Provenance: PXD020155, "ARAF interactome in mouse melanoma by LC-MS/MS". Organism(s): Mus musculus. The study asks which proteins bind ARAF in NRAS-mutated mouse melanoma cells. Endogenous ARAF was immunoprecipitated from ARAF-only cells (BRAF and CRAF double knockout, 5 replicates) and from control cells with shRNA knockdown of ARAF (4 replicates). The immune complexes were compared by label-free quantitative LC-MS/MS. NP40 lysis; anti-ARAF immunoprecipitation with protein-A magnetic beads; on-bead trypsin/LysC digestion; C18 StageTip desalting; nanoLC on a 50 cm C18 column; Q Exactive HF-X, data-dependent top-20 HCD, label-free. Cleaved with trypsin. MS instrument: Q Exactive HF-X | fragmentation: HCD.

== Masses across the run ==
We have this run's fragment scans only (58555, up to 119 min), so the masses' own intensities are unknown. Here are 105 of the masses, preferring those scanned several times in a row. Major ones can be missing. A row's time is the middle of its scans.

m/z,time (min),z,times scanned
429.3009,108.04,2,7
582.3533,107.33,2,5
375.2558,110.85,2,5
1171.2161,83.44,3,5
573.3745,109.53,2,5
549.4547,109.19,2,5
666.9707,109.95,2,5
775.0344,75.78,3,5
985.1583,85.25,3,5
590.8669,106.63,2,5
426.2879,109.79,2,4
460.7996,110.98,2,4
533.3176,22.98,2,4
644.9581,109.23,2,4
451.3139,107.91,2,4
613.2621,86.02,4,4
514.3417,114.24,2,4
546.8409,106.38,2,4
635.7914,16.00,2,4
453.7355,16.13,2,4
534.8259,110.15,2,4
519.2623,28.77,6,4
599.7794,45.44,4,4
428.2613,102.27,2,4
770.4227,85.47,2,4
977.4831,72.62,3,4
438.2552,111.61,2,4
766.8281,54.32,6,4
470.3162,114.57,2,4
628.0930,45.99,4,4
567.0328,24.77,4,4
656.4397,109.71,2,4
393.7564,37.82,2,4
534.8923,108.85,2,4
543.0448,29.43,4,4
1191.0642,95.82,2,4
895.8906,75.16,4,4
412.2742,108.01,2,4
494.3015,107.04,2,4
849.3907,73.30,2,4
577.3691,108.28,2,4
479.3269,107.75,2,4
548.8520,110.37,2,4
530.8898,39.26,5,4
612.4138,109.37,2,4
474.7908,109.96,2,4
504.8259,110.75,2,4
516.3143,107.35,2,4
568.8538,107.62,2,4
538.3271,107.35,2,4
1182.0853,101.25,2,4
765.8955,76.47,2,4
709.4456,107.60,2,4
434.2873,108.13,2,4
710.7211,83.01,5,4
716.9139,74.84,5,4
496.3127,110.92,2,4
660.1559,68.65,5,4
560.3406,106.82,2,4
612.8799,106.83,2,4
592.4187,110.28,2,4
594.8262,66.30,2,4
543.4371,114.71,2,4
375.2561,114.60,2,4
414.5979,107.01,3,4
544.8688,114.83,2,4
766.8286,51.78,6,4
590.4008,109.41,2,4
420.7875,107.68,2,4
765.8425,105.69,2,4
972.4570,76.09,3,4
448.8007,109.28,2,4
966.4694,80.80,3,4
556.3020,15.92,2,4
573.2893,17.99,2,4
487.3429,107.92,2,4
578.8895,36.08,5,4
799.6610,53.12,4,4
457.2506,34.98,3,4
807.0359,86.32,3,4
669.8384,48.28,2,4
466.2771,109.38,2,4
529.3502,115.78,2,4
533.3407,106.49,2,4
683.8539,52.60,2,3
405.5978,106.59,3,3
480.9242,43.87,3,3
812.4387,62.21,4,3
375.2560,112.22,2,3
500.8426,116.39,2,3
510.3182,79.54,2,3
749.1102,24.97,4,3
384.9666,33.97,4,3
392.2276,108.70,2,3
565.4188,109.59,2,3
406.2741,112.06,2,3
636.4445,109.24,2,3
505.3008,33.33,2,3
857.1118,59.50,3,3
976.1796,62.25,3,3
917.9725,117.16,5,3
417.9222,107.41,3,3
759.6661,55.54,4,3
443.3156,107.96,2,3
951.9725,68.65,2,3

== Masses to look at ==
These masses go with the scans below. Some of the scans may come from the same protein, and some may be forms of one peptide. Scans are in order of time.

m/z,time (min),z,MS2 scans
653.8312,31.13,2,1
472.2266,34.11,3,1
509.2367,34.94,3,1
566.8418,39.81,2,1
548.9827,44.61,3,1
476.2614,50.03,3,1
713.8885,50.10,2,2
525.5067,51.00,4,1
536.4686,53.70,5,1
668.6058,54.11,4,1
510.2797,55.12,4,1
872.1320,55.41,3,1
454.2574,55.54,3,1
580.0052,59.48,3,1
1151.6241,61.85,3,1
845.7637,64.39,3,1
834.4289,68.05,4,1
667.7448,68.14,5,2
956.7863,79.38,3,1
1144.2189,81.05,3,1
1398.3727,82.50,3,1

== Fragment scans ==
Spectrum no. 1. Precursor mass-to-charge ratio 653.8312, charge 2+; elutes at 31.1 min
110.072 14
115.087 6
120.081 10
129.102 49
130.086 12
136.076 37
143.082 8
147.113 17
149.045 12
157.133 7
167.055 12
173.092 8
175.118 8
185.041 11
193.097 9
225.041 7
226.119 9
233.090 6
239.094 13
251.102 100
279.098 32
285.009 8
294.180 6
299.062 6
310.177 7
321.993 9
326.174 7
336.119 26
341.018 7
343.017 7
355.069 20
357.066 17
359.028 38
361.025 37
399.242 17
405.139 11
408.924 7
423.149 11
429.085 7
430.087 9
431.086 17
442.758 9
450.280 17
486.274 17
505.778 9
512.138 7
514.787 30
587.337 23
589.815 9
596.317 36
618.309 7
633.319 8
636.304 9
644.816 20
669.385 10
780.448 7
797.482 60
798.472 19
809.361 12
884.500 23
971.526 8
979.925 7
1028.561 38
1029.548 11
Top candidate: DYGSSPLHRFK
Posterior probability: 0.99
Protein: Polypyrimidine tract-binding protein 1 (Ptbp1, P17225)
Interpreted peaks:
- 110.07: H immonium
- 120.08: F immonium
- 129.10: y1-H2O
- 130.09: y1-NH3
- 136.08: Y immonium
- 147.11: y1
- 251.10: a2
- 279.10: b2
- 294.18: y2
- 336.12: b3
- 399.24: y6²⁺
- 405.14: b4-H2O
- 423.15: b4
- 442.76: y7²⁺
- 450.28: y3
- 486.27: y8²⁺
- 505.78: y9-H2O²⁺
- 514.79: y9²⁺
- 587.34: y4
- 596.32: y10²⁺
- 644.82: precursor-H2O²⁺
- 780.45: y6-NH3
- 797.48: y6
- 884.50: y7
- 971.53: y8
- 1028.56: y9

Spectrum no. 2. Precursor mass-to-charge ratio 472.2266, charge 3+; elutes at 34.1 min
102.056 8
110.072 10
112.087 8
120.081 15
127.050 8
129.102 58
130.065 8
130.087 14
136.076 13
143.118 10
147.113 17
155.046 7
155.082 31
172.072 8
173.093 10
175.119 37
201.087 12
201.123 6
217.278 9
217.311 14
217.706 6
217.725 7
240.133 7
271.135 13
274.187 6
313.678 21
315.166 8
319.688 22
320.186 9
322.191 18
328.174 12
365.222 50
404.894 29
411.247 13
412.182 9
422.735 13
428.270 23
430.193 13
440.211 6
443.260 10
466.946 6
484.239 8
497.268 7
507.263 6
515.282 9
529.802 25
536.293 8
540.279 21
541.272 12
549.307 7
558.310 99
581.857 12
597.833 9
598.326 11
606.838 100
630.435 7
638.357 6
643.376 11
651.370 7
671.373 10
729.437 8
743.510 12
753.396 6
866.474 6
Top candidate: GNETM(+15.99)LDFRTSK
Posterior probability: 0.90
Protein: Transcription initiation factor TFIID subunit 5 (Taf5, Q8C092)
Interpreted peaks:
- 102.06: E immonium
- 112.09: R-NH3 immonium
- 120.08: F immonium
- 129.10: y1-H2O
- 130.09: y1-NH3
- 147.11: y1
- 155.05: b2-NH3
- 172.07: b2
- 319.69: y5²⁺
- 507.26: y8²⁺
- 638.36: y5
- 753.40: y6
- 866.47: y7

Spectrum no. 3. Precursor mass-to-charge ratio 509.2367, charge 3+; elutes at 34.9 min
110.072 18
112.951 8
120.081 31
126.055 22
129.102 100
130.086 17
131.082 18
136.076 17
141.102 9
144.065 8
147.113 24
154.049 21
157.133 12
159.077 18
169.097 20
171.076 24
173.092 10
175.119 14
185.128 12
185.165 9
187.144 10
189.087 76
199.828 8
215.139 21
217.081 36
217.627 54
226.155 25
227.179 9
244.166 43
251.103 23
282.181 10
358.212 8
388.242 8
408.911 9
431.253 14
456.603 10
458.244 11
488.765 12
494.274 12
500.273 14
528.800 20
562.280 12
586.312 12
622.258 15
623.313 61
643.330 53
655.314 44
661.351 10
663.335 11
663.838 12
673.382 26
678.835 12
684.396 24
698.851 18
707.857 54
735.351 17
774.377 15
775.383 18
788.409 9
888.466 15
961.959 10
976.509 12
Top candidate: SEGEM(+15.99)DFLRSNPK
Posterior probability: 0.99
Protein: Eukaryotic translation initiation factor 3 subunit L (Eif3l, Q8QZY1)
Interpreted peaks:
- 120.08: F immonium
- 129.10: y1-H2O
- 130.09: y1-NH3
- 147.11: y1
- 189.09: a2
- 217.08: b2
- 226.16: y2-H2O
- 244.17: y2
- 358.21: y3
- 431.25: y7²⁺
- 488.77: y8²⁺
- 562.28: y9²⁺
- 623.31: y11-CH4SO²⁺
- 655.31: y11²⁺
- 976.51: y8

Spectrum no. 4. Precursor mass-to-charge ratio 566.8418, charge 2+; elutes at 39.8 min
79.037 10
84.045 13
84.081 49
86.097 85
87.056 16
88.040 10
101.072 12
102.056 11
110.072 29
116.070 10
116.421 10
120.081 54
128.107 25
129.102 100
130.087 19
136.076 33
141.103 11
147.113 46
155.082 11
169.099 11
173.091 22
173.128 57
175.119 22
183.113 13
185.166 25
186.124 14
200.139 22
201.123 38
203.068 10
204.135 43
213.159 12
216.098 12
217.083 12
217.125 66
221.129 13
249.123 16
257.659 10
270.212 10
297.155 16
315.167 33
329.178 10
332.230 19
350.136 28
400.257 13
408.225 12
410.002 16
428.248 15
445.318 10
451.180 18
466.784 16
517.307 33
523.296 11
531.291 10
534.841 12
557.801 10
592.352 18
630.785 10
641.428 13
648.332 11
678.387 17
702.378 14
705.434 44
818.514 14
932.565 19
Top candidate: VTNLLM(+15.99)LKGK
Posterior probability: 0.99
Protein: Polypyrimidine tract-binding protein 1 (Ptbp1, P17225) (or a close relative)
Interpreted peaks:
- 84.08: K-NH3 immonium
- 86.10: L/I immonium
- 87.06: N immonium
- 129.10: y1-H2O
- 130.09: y1-NH3
- 147.11: y1
- 173.13: a2
- 183.11: b2-H2O
- 186.12: y2-H2O
- 201.12: b2
- 204.14: y2
- 297.16: b3-H2O
- 315.17: b3
- 332.23: y3
- 400.26: a4
- 428.25: b4
- 445.32: y4
- 466.78: y8²⁺
- 517.31: y9²⁺
- 534.84: precursor-CH4SO²⁺
- 592.35: y5
- 705.43: y6
- 818.51: y7
- 932.57: y8

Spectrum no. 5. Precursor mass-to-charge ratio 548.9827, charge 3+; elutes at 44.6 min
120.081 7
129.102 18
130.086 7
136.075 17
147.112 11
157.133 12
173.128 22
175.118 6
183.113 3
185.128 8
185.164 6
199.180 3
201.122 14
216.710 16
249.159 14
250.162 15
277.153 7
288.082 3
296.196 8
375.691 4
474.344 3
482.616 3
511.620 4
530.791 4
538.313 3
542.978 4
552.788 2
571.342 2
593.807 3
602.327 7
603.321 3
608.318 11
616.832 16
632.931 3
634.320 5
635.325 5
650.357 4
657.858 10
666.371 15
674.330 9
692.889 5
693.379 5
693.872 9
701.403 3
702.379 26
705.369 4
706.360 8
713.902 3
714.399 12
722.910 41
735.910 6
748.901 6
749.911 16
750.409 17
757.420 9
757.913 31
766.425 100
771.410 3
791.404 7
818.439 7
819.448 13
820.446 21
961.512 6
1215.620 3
Top candidate: LSIVPVRRGYWGNK
Posterior probability: 0.99
Protein: Small ribosomal subunit protein uS5 (Rps2, P25444)
Interpreted peaks:
- 129.10: y1-H2O
- 130.09: y1-NH3
- 136.08: Y immonium
- 147.11: y1
- 173.13: a2
- 183.11: b2-H2O
- 201.12: b2
- 296.20: b3-H2O
- 542.98: precursor-H2O³⁺
- 571.34: b10²⁺
- 608.32: y10-NH3²⁺
- 616.83: y10²⁺
- 657.86: y11-NH3²⁺
- 666.37: y11²⁺
- 692.89: b12²⁺
- 714.40: y12-NH3²⁺
- 722.91: y12²⁺
- 749.91: b13²⁺
- 750.41: b13²⁺ iso1
- 757.42: y13-H2O²⁺
- 757.91: y13-NH3²⁺
- 766.43: y13²⁺
- 1215.62: y10-NH3

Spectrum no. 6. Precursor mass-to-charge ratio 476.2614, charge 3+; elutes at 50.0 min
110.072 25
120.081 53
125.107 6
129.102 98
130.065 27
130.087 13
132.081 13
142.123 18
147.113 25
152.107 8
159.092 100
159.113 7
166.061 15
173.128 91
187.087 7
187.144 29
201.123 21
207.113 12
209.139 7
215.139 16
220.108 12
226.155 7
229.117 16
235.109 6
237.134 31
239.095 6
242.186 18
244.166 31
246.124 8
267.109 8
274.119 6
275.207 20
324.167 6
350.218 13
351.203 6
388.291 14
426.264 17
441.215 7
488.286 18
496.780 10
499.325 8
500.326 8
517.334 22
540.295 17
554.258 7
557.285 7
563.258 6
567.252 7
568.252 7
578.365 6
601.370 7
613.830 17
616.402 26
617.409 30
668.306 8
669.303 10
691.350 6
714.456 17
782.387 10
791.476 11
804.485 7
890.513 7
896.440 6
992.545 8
Top candidate: SLFSSNGGVVKGFK
Posterior probability: 0.99
Protein: Polypyrimidine tract-binding protein 1 (Ptbp1, P17225)
Interpreted peaks:
- 120.08: F immonium
- 129.10: y1-H2O
- 130.09: y1-NH3
- 147.11: y1
- 173.13: a2
- 201.12: b2
- 351.20: y3
- 496.78: y10²⁺
- 540.30: y11²⁺
- 578.37: y5
- 613.83: y12²⁺
- 791.48: y8
- 992.55: y10
Likely co-fragmented peptide: VHILPFPK [z=2] - b2 237.13, y2 244.17, b3 350.22, y4 488.29, y5 601.37, y6 714.46

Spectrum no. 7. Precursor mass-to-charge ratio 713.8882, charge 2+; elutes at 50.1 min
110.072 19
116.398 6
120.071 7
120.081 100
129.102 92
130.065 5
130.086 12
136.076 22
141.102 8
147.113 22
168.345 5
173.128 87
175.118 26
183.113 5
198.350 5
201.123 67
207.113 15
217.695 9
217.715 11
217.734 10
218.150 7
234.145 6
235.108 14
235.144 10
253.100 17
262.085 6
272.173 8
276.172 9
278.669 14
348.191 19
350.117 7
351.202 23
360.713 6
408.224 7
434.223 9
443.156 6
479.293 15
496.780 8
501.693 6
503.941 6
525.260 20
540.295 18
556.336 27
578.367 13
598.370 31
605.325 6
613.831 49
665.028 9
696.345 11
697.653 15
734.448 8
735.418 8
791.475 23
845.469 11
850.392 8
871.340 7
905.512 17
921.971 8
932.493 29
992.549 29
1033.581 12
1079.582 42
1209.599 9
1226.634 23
Same neutral mass as scan 6, in a different charge state and at about the same time. The peaks in common include scan 6's y1, y3, y5, y8, y10, y10²⁺, y11²⁺ and y12²⁺.
Top candidate: SLFSSNGGVVKGFK
Posterior probability: 0.99
Protein: Polypyrimidine tract-binding protein 1 (Ptbp1, P17225)
Interpreted peaks:
- 120.08: F immonium
- 129.10: y1-H2O
- 130.09: y1-NH3
- 147.11: y1
- 173.13: a2
- 183.11: b2-H2O
- 201.12: b2
- 207.11: int FS-CO
- 235.11: int FS
- 276.17: y2-H2O
- 348.19: b3
- 351.20: y3
- 479.29: y4
- 496.78: y10²⁺
- 540.30: y11²⁺
- 578.37: y5
- 613.83: y12²⁺
- 734.45: y7
- 791.48: y8
- 905.51: y9
- 992.55: y10
- 1079.58: y11

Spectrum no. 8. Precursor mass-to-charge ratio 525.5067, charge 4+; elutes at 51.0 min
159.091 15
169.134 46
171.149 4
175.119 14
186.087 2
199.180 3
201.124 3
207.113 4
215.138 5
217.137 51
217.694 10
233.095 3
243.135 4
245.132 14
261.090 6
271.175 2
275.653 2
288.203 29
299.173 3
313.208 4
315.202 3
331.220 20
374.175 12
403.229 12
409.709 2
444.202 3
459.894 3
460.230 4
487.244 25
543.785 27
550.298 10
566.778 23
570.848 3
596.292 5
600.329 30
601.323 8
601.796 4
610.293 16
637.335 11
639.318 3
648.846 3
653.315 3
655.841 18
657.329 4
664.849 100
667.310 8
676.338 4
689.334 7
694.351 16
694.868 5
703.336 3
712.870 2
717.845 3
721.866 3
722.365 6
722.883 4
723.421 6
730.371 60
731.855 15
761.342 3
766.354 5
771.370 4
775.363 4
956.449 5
Top candidate: YQRGLERNDSWGSFDLR
Posterior probability: 0.99
Protein: FMR1-interacting protein NUFIP2 (Nufip2, Q5F2E7)
Interpreted peaks:
- 159.09: W immonium
- 175.12: y1
- 271.18: y2-NH3
- 275.65: y4²⁺
- 288.20: y2
- 403.23: y3
- 487.24: b4-H2O
- 550.30: y4
- 566.78: b9²⁺
- 600.33: b5-H2O
- 610.29: b10²⁺
- 637.34: y5
- 676.34: y6-H2O
- 694.35: y6
- 703.34: b11²⁺
- 766.35: b13-H2O²⁺
- 775.36: b13²⁺

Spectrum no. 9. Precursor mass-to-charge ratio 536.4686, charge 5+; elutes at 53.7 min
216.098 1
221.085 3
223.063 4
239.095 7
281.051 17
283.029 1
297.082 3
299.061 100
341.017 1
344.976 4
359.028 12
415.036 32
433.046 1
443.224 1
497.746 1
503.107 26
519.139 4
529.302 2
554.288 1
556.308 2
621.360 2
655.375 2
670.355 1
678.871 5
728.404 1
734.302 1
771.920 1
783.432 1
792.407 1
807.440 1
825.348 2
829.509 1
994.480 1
Top candidate: KENALVQMADGSQAQLAMSHLNGHK
Posterior probability: 0.90
Protein: Polypyrimidine tract-binding protein 1 (Ptbp1, P17225)
Interpreted peaks:
- 443.22: b4
- 497.75: y9²⁺
- 554.29: y10²⁺
- 556.31: b5
- 655.38: b6
- 783.43: b7
- 792.41: y7
- 994.48: y9

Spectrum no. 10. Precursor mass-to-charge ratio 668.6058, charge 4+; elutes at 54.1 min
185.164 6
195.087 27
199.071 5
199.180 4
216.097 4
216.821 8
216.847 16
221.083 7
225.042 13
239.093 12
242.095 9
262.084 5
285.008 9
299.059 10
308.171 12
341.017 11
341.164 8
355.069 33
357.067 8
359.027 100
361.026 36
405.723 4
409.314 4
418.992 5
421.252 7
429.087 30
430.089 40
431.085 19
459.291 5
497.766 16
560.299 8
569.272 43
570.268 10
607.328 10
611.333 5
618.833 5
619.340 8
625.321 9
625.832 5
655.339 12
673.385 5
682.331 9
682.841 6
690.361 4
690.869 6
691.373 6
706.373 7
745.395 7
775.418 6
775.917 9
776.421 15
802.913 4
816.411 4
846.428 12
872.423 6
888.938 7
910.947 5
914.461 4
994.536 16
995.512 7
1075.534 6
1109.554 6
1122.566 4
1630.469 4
Top candidate: GHILKPGTTESGALSLDPSHIGDLQK
Posterior probability: 0.90
Protein: FMR1-interacting protein NUFIP2 (Nufip2, Q5F2E7)
Interpreted peaks:
- 195.09: b2
- 308.17: b3
- 405.72: y7²⁺
- 421.25: b4
- 497.77: y9²⁺
- 560.30: y5
- 625.32: b13²⁺
- 655.34: y12²⁺
- 673.39: y6
- 775.92: y15²⁺
- 776.42: y15²⁺ iso1
- 994.54: y9
- 1109.55: y10

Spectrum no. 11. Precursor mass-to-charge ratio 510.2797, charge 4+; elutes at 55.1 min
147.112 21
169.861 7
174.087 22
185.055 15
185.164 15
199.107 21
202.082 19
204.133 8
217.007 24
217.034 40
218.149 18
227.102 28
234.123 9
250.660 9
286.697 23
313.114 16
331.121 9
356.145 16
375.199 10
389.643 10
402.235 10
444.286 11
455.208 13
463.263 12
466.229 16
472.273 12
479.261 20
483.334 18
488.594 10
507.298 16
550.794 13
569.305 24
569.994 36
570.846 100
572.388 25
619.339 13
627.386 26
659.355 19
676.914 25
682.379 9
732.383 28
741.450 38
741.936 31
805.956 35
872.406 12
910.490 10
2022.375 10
Top candidate: NSEPEEVIPSRLDIRVGK
Posterior probability: 0.99
Protein: Tyrosine--tRNA ligase, cytoplasmic (Yars1, Q91WQ3)
Interpreted peaks:
- 147.11: y1
- 174.09: a2
- 185.06: b2-NH3
- 199.11: int EP-CO
- 202.08: b2
- 204.13: y2
- 227.10: int EP
- 286.70: y5²⁺
- 313.11: b3-H2O
- 331.12: b3
- 356.15: int EPE
- 569.31: int PSRLD
- 569.99: y15³⁺
- 570.85: y10²⁺
- 572.39: y5
- 627.39: y11²⁺
- 676.91: y12²⁺
- 741.45: y13²⁺
- 805.96: y14²⁺
- 910.49: y16-NH3²⁺

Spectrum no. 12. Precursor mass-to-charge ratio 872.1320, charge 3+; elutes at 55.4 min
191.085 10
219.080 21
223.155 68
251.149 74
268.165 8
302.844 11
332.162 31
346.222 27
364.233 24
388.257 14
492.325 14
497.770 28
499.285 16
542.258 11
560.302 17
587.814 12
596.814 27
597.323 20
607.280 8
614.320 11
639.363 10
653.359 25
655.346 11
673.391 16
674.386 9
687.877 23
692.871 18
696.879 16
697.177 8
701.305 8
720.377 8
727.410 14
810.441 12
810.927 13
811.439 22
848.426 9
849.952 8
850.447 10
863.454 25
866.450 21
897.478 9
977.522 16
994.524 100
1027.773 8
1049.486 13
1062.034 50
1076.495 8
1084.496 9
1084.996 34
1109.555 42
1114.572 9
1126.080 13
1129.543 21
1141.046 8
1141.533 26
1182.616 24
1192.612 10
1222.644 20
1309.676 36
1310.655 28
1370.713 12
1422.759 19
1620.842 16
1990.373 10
Relative to scan 10, the neutral mass is about 57.02 Da lighter. Shared peaks include scan 10's y5, y6, y9, y9²⁺, y10 and y12²⁺. Moved by the same mass, divided by the ion's charge: scan 10's b3 to 251.15 (b2 here), b4 to 364.23 (b3 here), b13²⁺ to 596.81 (b12²⁺ here).
Top candidate: HILKPGTTESGALSLDPSHIGDLQK
Posterior probability: 0.99
Protein: FMR1-interacting protein NUFIP2 (Nufip2, Q5F2E7)
Interpreted peaks:
- 223.16: a2
- 251.15: b2
- 346.22: b3-H2O
- 364.23: b3
- 388.26: y3
- 492.33: b4
- 497.77: y9²⁺
- 560.30: y5
- 587.81: b12-H2O²⁺
- 596.81: b12²⁺
- 607.28: int PSHIGD
- 653.36: b13²⁺
- 655.35: y12²⁺
- 673.39: y6
- 687.88: b14-H2O²⁺
- 696.88: b14²⁺
- 810.44: y7
- 810.93: b16²⁺
- 850.45: b17-H2O²⁺
- 866.45: precursor-NH3³⁺
- 897.48: y8
- 977.52: y9-NH3
- 994.52: y9
- 1062.03: y21²⁺
- 1109.56: y10
- 1126.08: y22²⁺
- 1182.62: y23²⁺
- 1192.61: b12
- 1222.64: y11
- 1309.68: y12
- 1422.76: y13
- 1620.84: b16

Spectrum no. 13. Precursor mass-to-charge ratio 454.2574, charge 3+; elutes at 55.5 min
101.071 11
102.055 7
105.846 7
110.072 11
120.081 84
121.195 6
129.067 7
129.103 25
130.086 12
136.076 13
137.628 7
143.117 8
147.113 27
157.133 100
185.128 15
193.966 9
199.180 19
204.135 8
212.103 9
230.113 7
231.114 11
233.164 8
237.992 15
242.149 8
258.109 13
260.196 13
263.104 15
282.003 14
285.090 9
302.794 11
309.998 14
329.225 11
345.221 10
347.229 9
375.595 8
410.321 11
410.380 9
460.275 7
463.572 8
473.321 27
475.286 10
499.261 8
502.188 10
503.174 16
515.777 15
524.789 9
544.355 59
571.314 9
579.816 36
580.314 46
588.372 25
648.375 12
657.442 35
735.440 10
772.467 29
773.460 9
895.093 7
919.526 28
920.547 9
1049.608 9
Top candidate: ALQEFDLALRGK
Posterior probability: 0.99
Protein: Probable ATP-dependent RNA helicase DDX27 (Ddx27, Q921N6)
Interpreted peaks:
- 101.07: Q immonium
- 102.06: E immonium
- 120.08: F immonium
- 129.10: y1-H2O
- 130.09: y1-NH3
- 147.11: y1
- 157.13: a2
- 185.13: b2
- 204.14: y2
- 230.11: int QE-CO
- 242.15: int LQ
- 258.11: int QE
- 263.10: int FD
- 329.23: y6²⁺
- 460.28: y8²⁺
- 473.32: y4
- 524.79: y9²⁺
- 544.36: y5
- 579.82: y10-H2O²⁺
- 580.31: y10-NH3²⁺
- 657.44: y6
- 772.47: y7
- 919.53: y8

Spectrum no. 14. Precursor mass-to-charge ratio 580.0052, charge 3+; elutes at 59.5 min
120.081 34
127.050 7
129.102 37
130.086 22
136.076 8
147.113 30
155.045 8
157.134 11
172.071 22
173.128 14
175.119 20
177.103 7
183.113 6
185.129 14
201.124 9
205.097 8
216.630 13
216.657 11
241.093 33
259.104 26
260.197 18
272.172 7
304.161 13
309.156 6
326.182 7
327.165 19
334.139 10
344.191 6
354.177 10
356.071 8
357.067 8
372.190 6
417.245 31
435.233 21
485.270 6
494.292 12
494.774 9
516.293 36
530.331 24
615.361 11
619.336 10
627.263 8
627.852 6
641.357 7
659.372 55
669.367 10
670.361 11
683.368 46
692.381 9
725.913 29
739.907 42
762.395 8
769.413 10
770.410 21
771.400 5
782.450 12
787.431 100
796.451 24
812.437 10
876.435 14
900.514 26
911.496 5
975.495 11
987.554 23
Top candidate: FVLRISRDSYQLLK
Posterior probability: 0.90
Protein: a variant or close relative of Transcription initiation factor TFIID subunit 5 (Taf5, Q8C092)
Interpreted peaks:
- 120.08: F immonium
- 129.10: y1-H2O
- 130.09: y1-NH3
- 136.08: Y immonium
- 147.11: y1
- 260.20: y2
- 494.29: b8²⁺
- 619.34: b10²⁺
- 683.37: b11²⁺
- 739.91: b12²⁺
- 796.45: b13²⁺

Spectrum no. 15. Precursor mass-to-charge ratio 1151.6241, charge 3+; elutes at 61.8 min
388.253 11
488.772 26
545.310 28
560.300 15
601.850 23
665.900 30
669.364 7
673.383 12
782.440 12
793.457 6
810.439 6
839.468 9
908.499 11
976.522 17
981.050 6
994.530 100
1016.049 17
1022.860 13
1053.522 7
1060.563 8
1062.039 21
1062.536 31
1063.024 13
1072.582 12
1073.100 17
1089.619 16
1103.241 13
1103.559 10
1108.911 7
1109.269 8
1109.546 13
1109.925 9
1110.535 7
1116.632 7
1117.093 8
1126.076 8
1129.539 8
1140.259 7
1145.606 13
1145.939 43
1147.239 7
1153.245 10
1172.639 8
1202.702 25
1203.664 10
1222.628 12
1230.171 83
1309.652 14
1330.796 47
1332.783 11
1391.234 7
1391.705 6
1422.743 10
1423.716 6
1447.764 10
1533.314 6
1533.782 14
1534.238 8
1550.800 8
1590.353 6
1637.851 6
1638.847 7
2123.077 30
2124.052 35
Relative to scan 10, this peptide measures about 781.46 Da heavier. The peaks in common include that scan's y5, y6, y9 and y10. Moved by the same mass, divided by the ion's charge: scan 10's b2 to 976.52 (b9 here), b3 to 1089.62 (b10 here), b4 to 1202.70 (b11 here), b13²⁺ to 1016.05 (b20²⁺ here).
Top candidate: RTSPQVLGHILKPGTTESGALSLDPSHIGDLQK
Posterior probability: 0.99
Protein: FMR1-interacting protein NUFIP2 (Nufip2, Q5F2E7)
Interpreted peaks:
- 388.25: y3
- 488.77: b9²⁺
- 545.31: b10²⁺
- 560.30: y5
- 601.85: b11²⁺
- 665.90: b12²⁺
- 669.36: b6
- 673.38: y6
- 782.44: b7
- 793.46: b15²⁺
- 810.44: y7
- 839.47: b8
- 908.50: b17²⁺
- 976.52: b9
- 994.53: y9
- 1016.05: b20²⁺
- 1053.52: y21-NH3²⁺
- 1062.04: y21²⁺
- 1062.54: y21²⁺ iso1
- 1072.58: b21²⁺
- 1089.62: b10
- 1109.55: y10
- 1117.09: y22-H2O²⁺
- 1126.08: y22²⁺
- 1145.61: precursor-H2O³⁺
- 1145.94: precursor-NH3³⁺
- 1172.64: b23²⁺
- 1202.70: b11
- 1222.63: y11
- 1230.17: b24²⁺
- 1309.65: y12
- 1330.80: b12
- 1422.74: y13
- 1533.31: b30²⁺
- 1533.78: y15-NH3
- 1550.80: y15
- 1637.85: y16
- 1638.85: y16 iso1
- 2123.08: y21

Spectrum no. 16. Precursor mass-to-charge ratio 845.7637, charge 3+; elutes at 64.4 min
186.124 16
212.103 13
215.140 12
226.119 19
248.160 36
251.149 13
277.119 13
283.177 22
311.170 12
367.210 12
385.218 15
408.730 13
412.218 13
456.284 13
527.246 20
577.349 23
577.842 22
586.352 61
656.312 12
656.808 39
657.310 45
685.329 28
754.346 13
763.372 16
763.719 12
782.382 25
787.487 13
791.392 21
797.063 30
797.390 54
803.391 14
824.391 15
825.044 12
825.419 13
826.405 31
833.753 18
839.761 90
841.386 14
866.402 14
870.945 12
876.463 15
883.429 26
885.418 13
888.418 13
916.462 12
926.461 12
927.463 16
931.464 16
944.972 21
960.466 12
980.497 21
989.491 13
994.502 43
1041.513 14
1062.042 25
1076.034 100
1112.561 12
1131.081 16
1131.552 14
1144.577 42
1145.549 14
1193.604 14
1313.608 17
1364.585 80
Top candidate: GLERNDSWGSFDLRAAIVYHTK
Posterior probability: 0.90
Protein: FMR1-interacting protein NUFIP2 (Nufip2, Q5F2E7)
Interpreted peaks:
- 248.16: y2
- 367.21: y3-H2O
- 385.22: y3
- 577.35: y10-H2O²⁺
- 577.84: y10-NH3²⁺
- 586.35: y10²⁺
- 685.33: b6
- 754.35: b7-H2O
- 839.76: precursor-H2O³⁺
- 888.42: b16²⁺
- 944.97: b17²⁺
- 994.50: b18²⁺
- 1076.03: b19²⁺
- 1144.58: b20²⁺
- 1364.59: b12

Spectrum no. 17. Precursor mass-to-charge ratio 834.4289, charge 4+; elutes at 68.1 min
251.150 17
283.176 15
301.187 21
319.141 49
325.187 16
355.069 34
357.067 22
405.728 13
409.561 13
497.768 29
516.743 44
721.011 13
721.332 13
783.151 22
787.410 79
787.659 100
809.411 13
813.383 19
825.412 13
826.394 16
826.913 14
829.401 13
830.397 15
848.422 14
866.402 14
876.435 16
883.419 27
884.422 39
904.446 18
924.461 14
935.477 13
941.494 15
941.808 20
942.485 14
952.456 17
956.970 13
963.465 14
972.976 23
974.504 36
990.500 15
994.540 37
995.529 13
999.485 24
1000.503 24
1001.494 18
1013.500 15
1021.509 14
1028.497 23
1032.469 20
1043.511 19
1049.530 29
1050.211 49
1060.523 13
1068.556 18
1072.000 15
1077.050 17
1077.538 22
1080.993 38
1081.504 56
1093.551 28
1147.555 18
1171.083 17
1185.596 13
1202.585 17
Top candidate: TSPQVLGHILKPGTTESGALSLDPSHIGDLQK plus a calcium ion in place of two protons (+37.947 Da), site not determined
Posterior probability: 0.30
Protein: FMR1-interacting protein NUFIP2 (Nufip2, Q5F2E7), if the peptide is right
Interpreted peaks:
- 283.18: int KPG
- 325.19: int PQV
- 405.73: y7²⁺
- 497.77: y9²⁺
- 721.01: y21³⁺
- 787.41: y30⁴⁺
- 787.66: y30⁴⁺ iso1
- 884.42: b17-NH3²⁺
- 941.49: y27³⁺
- 956.97: b19²⁺
- 974.50: y28³⁺
- 994.54: y9
- 1013.50: b20²⁺
- 1032.47: y20²⁺
- 1049.53: y30³⁺
- 1072.00: y21-H2O²⁺
- 1080.99: y21²⁺
- 1081.50: y21²⁺ iso1
- 1171.08: b23²⁺

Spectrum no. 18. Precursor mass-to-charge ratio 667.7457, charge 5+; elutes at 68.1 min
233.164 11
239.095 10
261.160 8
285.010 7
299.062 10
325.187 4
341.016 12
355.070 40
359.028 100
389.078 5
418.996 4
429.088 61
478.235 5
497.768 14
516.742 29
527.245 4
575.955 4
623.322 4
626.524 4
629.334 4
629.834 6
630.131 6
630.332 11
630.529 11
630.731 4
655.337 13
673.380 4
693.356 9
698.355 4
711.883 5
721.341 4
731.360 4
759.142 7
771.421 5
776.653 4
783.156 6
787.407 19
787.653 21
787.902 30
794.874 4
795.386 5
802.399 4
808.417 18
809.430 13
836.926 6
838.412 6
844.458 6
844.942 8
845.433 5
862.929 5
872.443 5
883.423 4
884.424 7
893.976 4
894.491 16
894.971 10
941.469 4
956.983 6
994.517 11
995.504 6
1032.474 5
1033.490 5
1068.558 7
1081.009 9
Top candidate: unassigned

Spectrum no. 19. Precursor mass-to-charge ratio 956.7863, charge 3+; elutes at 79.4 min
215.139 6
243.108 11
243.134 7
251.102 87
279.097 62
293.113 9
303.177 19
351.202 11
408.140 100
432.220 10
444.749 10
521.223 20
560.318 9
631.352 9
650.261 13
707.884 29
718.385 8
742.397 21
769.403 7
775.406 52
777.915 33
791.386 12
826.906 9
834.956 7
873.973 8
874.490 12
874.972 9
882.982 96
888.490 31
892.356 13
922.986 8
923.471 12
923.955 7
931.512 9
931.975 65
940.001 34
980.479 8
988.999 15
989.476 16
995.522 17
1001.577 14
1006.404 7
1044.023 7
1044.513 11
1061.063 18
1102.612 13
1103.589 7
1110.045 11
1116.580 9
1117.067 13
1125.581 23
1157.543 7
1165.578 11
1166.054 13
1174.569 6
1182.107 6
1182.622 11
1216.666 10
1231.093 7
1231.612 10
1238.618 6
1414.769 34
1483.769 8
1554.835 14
Top candidate: DYEIENQNPLAS(+79.97)PTNTLLGSAKEQR
Posterior probability: 0.99
Protein: FMR1-interacting protein NUFIP2 (Nufip2, Q5F2E7)
Interpreted peaks:
- 215.14: int TL
- 243.11: int NQ
- 243.13: int EI
- 251.10: a2
- 279.10: b2
- 293.11: int YE
- 303.18: y2
- 408.14: b3
- 432.22: y3
- 444.75: y8²⁺
- 521.22: b4
- 560.32: y4
- 631.35: y5
- 650.26: b5
- 707.88: y13²⁺
- 718.39: y6
- 742.40: y14-H3PO4²⁺
- 775.41: y7
- 777.92: y15-H3PO4²⁺
- 791.39: y14²⁺
- 826.91: y15²⁺
- 882.98: y17-H3PO4²⁺
- 888.49: y8
- 892.36: b7
- 923.47: y17-NH3²⁺
- 931.98: y17²⁺
- 940.00: y18-H3PO4²⁺
- 980.48: y18-NH3²⁺
- 989.00: y18²⁺
- 1001.58: y9
- 1006.40: b8
- 1044.02: y19-H2O²⁺
- 1044.51: y19-NH3²⁺
- 1061.06: y20-H3PO4²⁺
- 1102.61: y10
- 1110.05: y20²⁺
- 1125.58: y21-H3PO4²⁺
- 1166.05: y21-NH3²⁺
- 1174.57: y21²⁺
- 1182.11: y22-H3PO4²⁺
- 1216.67: y11
- 1231.09: y22²⁺
- 1414.77: y13
- 1483.77: y14-H3PO4
- 1554.84: y15-H3PO4

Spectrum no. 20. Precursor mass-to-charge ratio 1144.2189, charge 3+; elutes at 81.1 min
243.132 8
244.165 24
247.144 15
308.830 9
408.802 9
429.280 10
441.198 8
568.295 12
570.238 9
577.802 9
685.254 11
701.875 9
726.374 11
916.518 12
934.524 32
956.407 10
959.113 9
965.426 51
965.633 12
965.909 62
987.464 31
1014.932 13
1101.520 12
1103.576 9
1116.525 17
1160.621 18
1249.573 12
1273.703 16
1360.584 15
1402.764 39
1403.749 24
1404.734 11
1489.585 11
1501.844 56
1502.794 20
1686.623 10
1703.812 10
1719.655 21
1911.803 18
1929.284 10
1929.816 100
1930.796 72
Top candidate: VFFGLLKEPEIEVPLDDEDEEGENEEGKPK
Posterior probability: 0.90
Protein: Transcription initiation factor TFIID subunit 5 (Taf5, Q8C092)
Interpreted peaks:
- 243.13: int EI
- 244.17: y2
- 247.14: b2
- 429.28: y4
- 441.20: int PLDD
- 568.30: int PEIEV
- 570.24: int PLDDE
- 701.88: b12²⁺
- 916.52: b8-H2O
- 934.52: b8
- 956.41: y17-H2O²⁺
- 965.43: y17²⁺
- 987.46: y9
- 1014.93: y18²⁺
- 1116.53: y10
- 1160.62: b10
- 1273.70: b11
- 1360.58: y12
- 1402.76: b12
- 1501.84: b13
- 1719.66: y15
- 1911.80: y17-H2O
- 1929.82: y17

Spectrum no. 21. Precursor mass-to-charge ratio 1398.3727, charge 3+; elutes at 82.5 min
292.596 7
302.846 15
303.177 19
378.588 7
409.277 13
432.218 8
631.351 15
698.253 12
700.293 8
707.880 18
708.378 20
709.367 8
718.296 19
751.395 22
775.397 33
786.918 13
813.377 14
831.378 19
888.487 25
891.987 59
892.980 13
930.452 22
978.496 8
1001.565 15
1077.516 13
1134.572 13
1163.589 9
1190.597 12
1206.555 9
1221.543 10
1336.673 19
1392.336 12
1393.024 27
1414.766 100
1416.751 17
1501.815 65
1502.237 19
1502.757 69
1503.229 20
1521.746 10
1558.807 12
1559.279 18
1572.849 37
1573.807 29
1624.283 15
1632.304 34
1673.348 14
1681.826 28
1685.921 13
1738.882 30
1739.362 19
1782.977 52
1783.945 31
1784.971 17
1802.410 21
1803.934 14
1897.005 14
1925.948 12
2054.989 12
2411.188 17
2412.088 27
Against scan 19, the neutral mass is about 1324.76 Da heavier. Recurring here: that scan's y2, y3, y5, y7, y8, y9, y13 and y13²⁺.
Top candidate: ADTSSQGALVFLSKDYEIENQNPLASPTNTLLGSAKEQR
Posterior probability: 0.99
Protein: FMR1-interacting protein NUFIP2 (Nufip2, Q5F2E7)
Interpreted peaks:
- 303.18: y2
- 432.22: y3
- 631.35: y5
- 700.29: b8-H2O
- 707.88: y13²⁺
- 708.38: y13²⁺ iso1
- 718.30: b8
- 751.40: y14²⁺
- 775.40: y7
- 786.92: y15²⁺
- 813.38: b9-H2O
- 831.38: b9
- 888.49: y8
- 891.99: y17²⁺
- 930.45: b10
- 1001.57: y9
- 1077.52: b11
- 1134.57: y21²⁺
- 1190.60: b12
- 1414.77: y13
- 1501.82: y14
- 1502.24: y27²⁺
- 1502.76: b15-H2O
- 1558.81: y28²⁺
- 1572.85: y15
- 1632.30: y29²⁺
- 1673.35: y30-NH3²⁺
- 1685.92: y16
- 1782.98: y17
- 1802.41: y33²⁺
- 1897.01: y18
- 1925.95: b18
- 2054.99: b19

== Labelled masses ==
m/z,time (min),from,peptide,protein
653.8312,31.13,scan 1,DYGSSPLHRFK,Ptbp1
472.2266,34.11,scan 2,GNETM(+15.99)LDFRTSK,Taf5
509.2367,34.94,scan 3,SEGEM(+15.99)DFLRSNPK,Eif3l
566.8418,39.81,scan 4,VTNLLM(+15.99)LKGK,Ptbp1 (or a close relative)
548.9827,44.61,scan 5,LSIVPVRRGYWGNK,Rps2
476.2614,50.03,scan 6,SLFSSNGGVVKGFK,Ptbp1
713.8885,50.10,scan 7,SLFSSNGGVVKGFK,Ptbp1
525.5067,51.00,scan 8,YQRGLERNDSWGSFDLR,Nufip2
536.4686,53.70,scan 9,KENALVQMADGSQAQLAMSHLNGHK,Ptbp1
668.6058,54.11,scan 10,GHILKPGTTESGALSLDPSHIGDLQK,Nufip2
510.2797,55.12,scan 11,NSEPEEVIPSRLDIRVGK,Yars1
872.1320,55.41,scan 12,HILKPGTTESGALSLDPSHIGDLQK,Nufip2
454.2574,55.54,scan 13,ALQEFDLALRGK,Ddx27
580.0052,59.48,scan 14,FVLRISRDSYQLLK,a variant or close relative of Taf5
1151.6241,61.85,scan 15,RTSPQVLGHILKPGTTESGALSLDPSHIGDLQK,Nufip2
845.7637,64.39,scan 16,GLERNDSWGSFDLRAAIVYHTK,Nufip2
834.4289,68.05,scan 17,"TSPQVLGHILKPGTTESGALSLDPSHIGDLQK plus a calcium ion in place of two protons (+37.947 Da), site not determined (only a guess)","Nufip2, if the peptide is right"
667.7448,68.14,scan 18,not assigned,-
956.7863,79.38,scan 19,DYEIENQNPLAS(+79.97)PTNTLLGSAKEQR,Nufip2
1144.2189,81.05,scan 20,VFFGLLKEPEIEVPLDDEDEEGENEEGKPK,Taf5
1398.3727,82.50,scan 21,ADTSSQGALVFLSKDYEIENQNPLASPTNTLLGSAKEQR,Nufip2

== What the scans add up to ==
- Scans 1, 4, 6, 7 and 9: 4 peptides of Polypyrimidine tract-binding protein 1 (Ptbp1, P17225). These scans cover residues 84-93, 398-422, 453-463 and 496-509 of its 555 residues. 1 of the peptides could also come from a close relative.
- Scans 2, 14 and 20: 3 peptides of Transcription initiation factor TFIID subunit 5 (Taf5, Q8C092) or of its close relatives.
- Scans 8, 10, 12, 15, 16, 19 and 21: 7 peptides of FMR1-interacting protein NUFIP2 (Nufip2, Q5F2E7). These scans cover residues 568-664 of its 692 residues. Scan 17 may belong here too.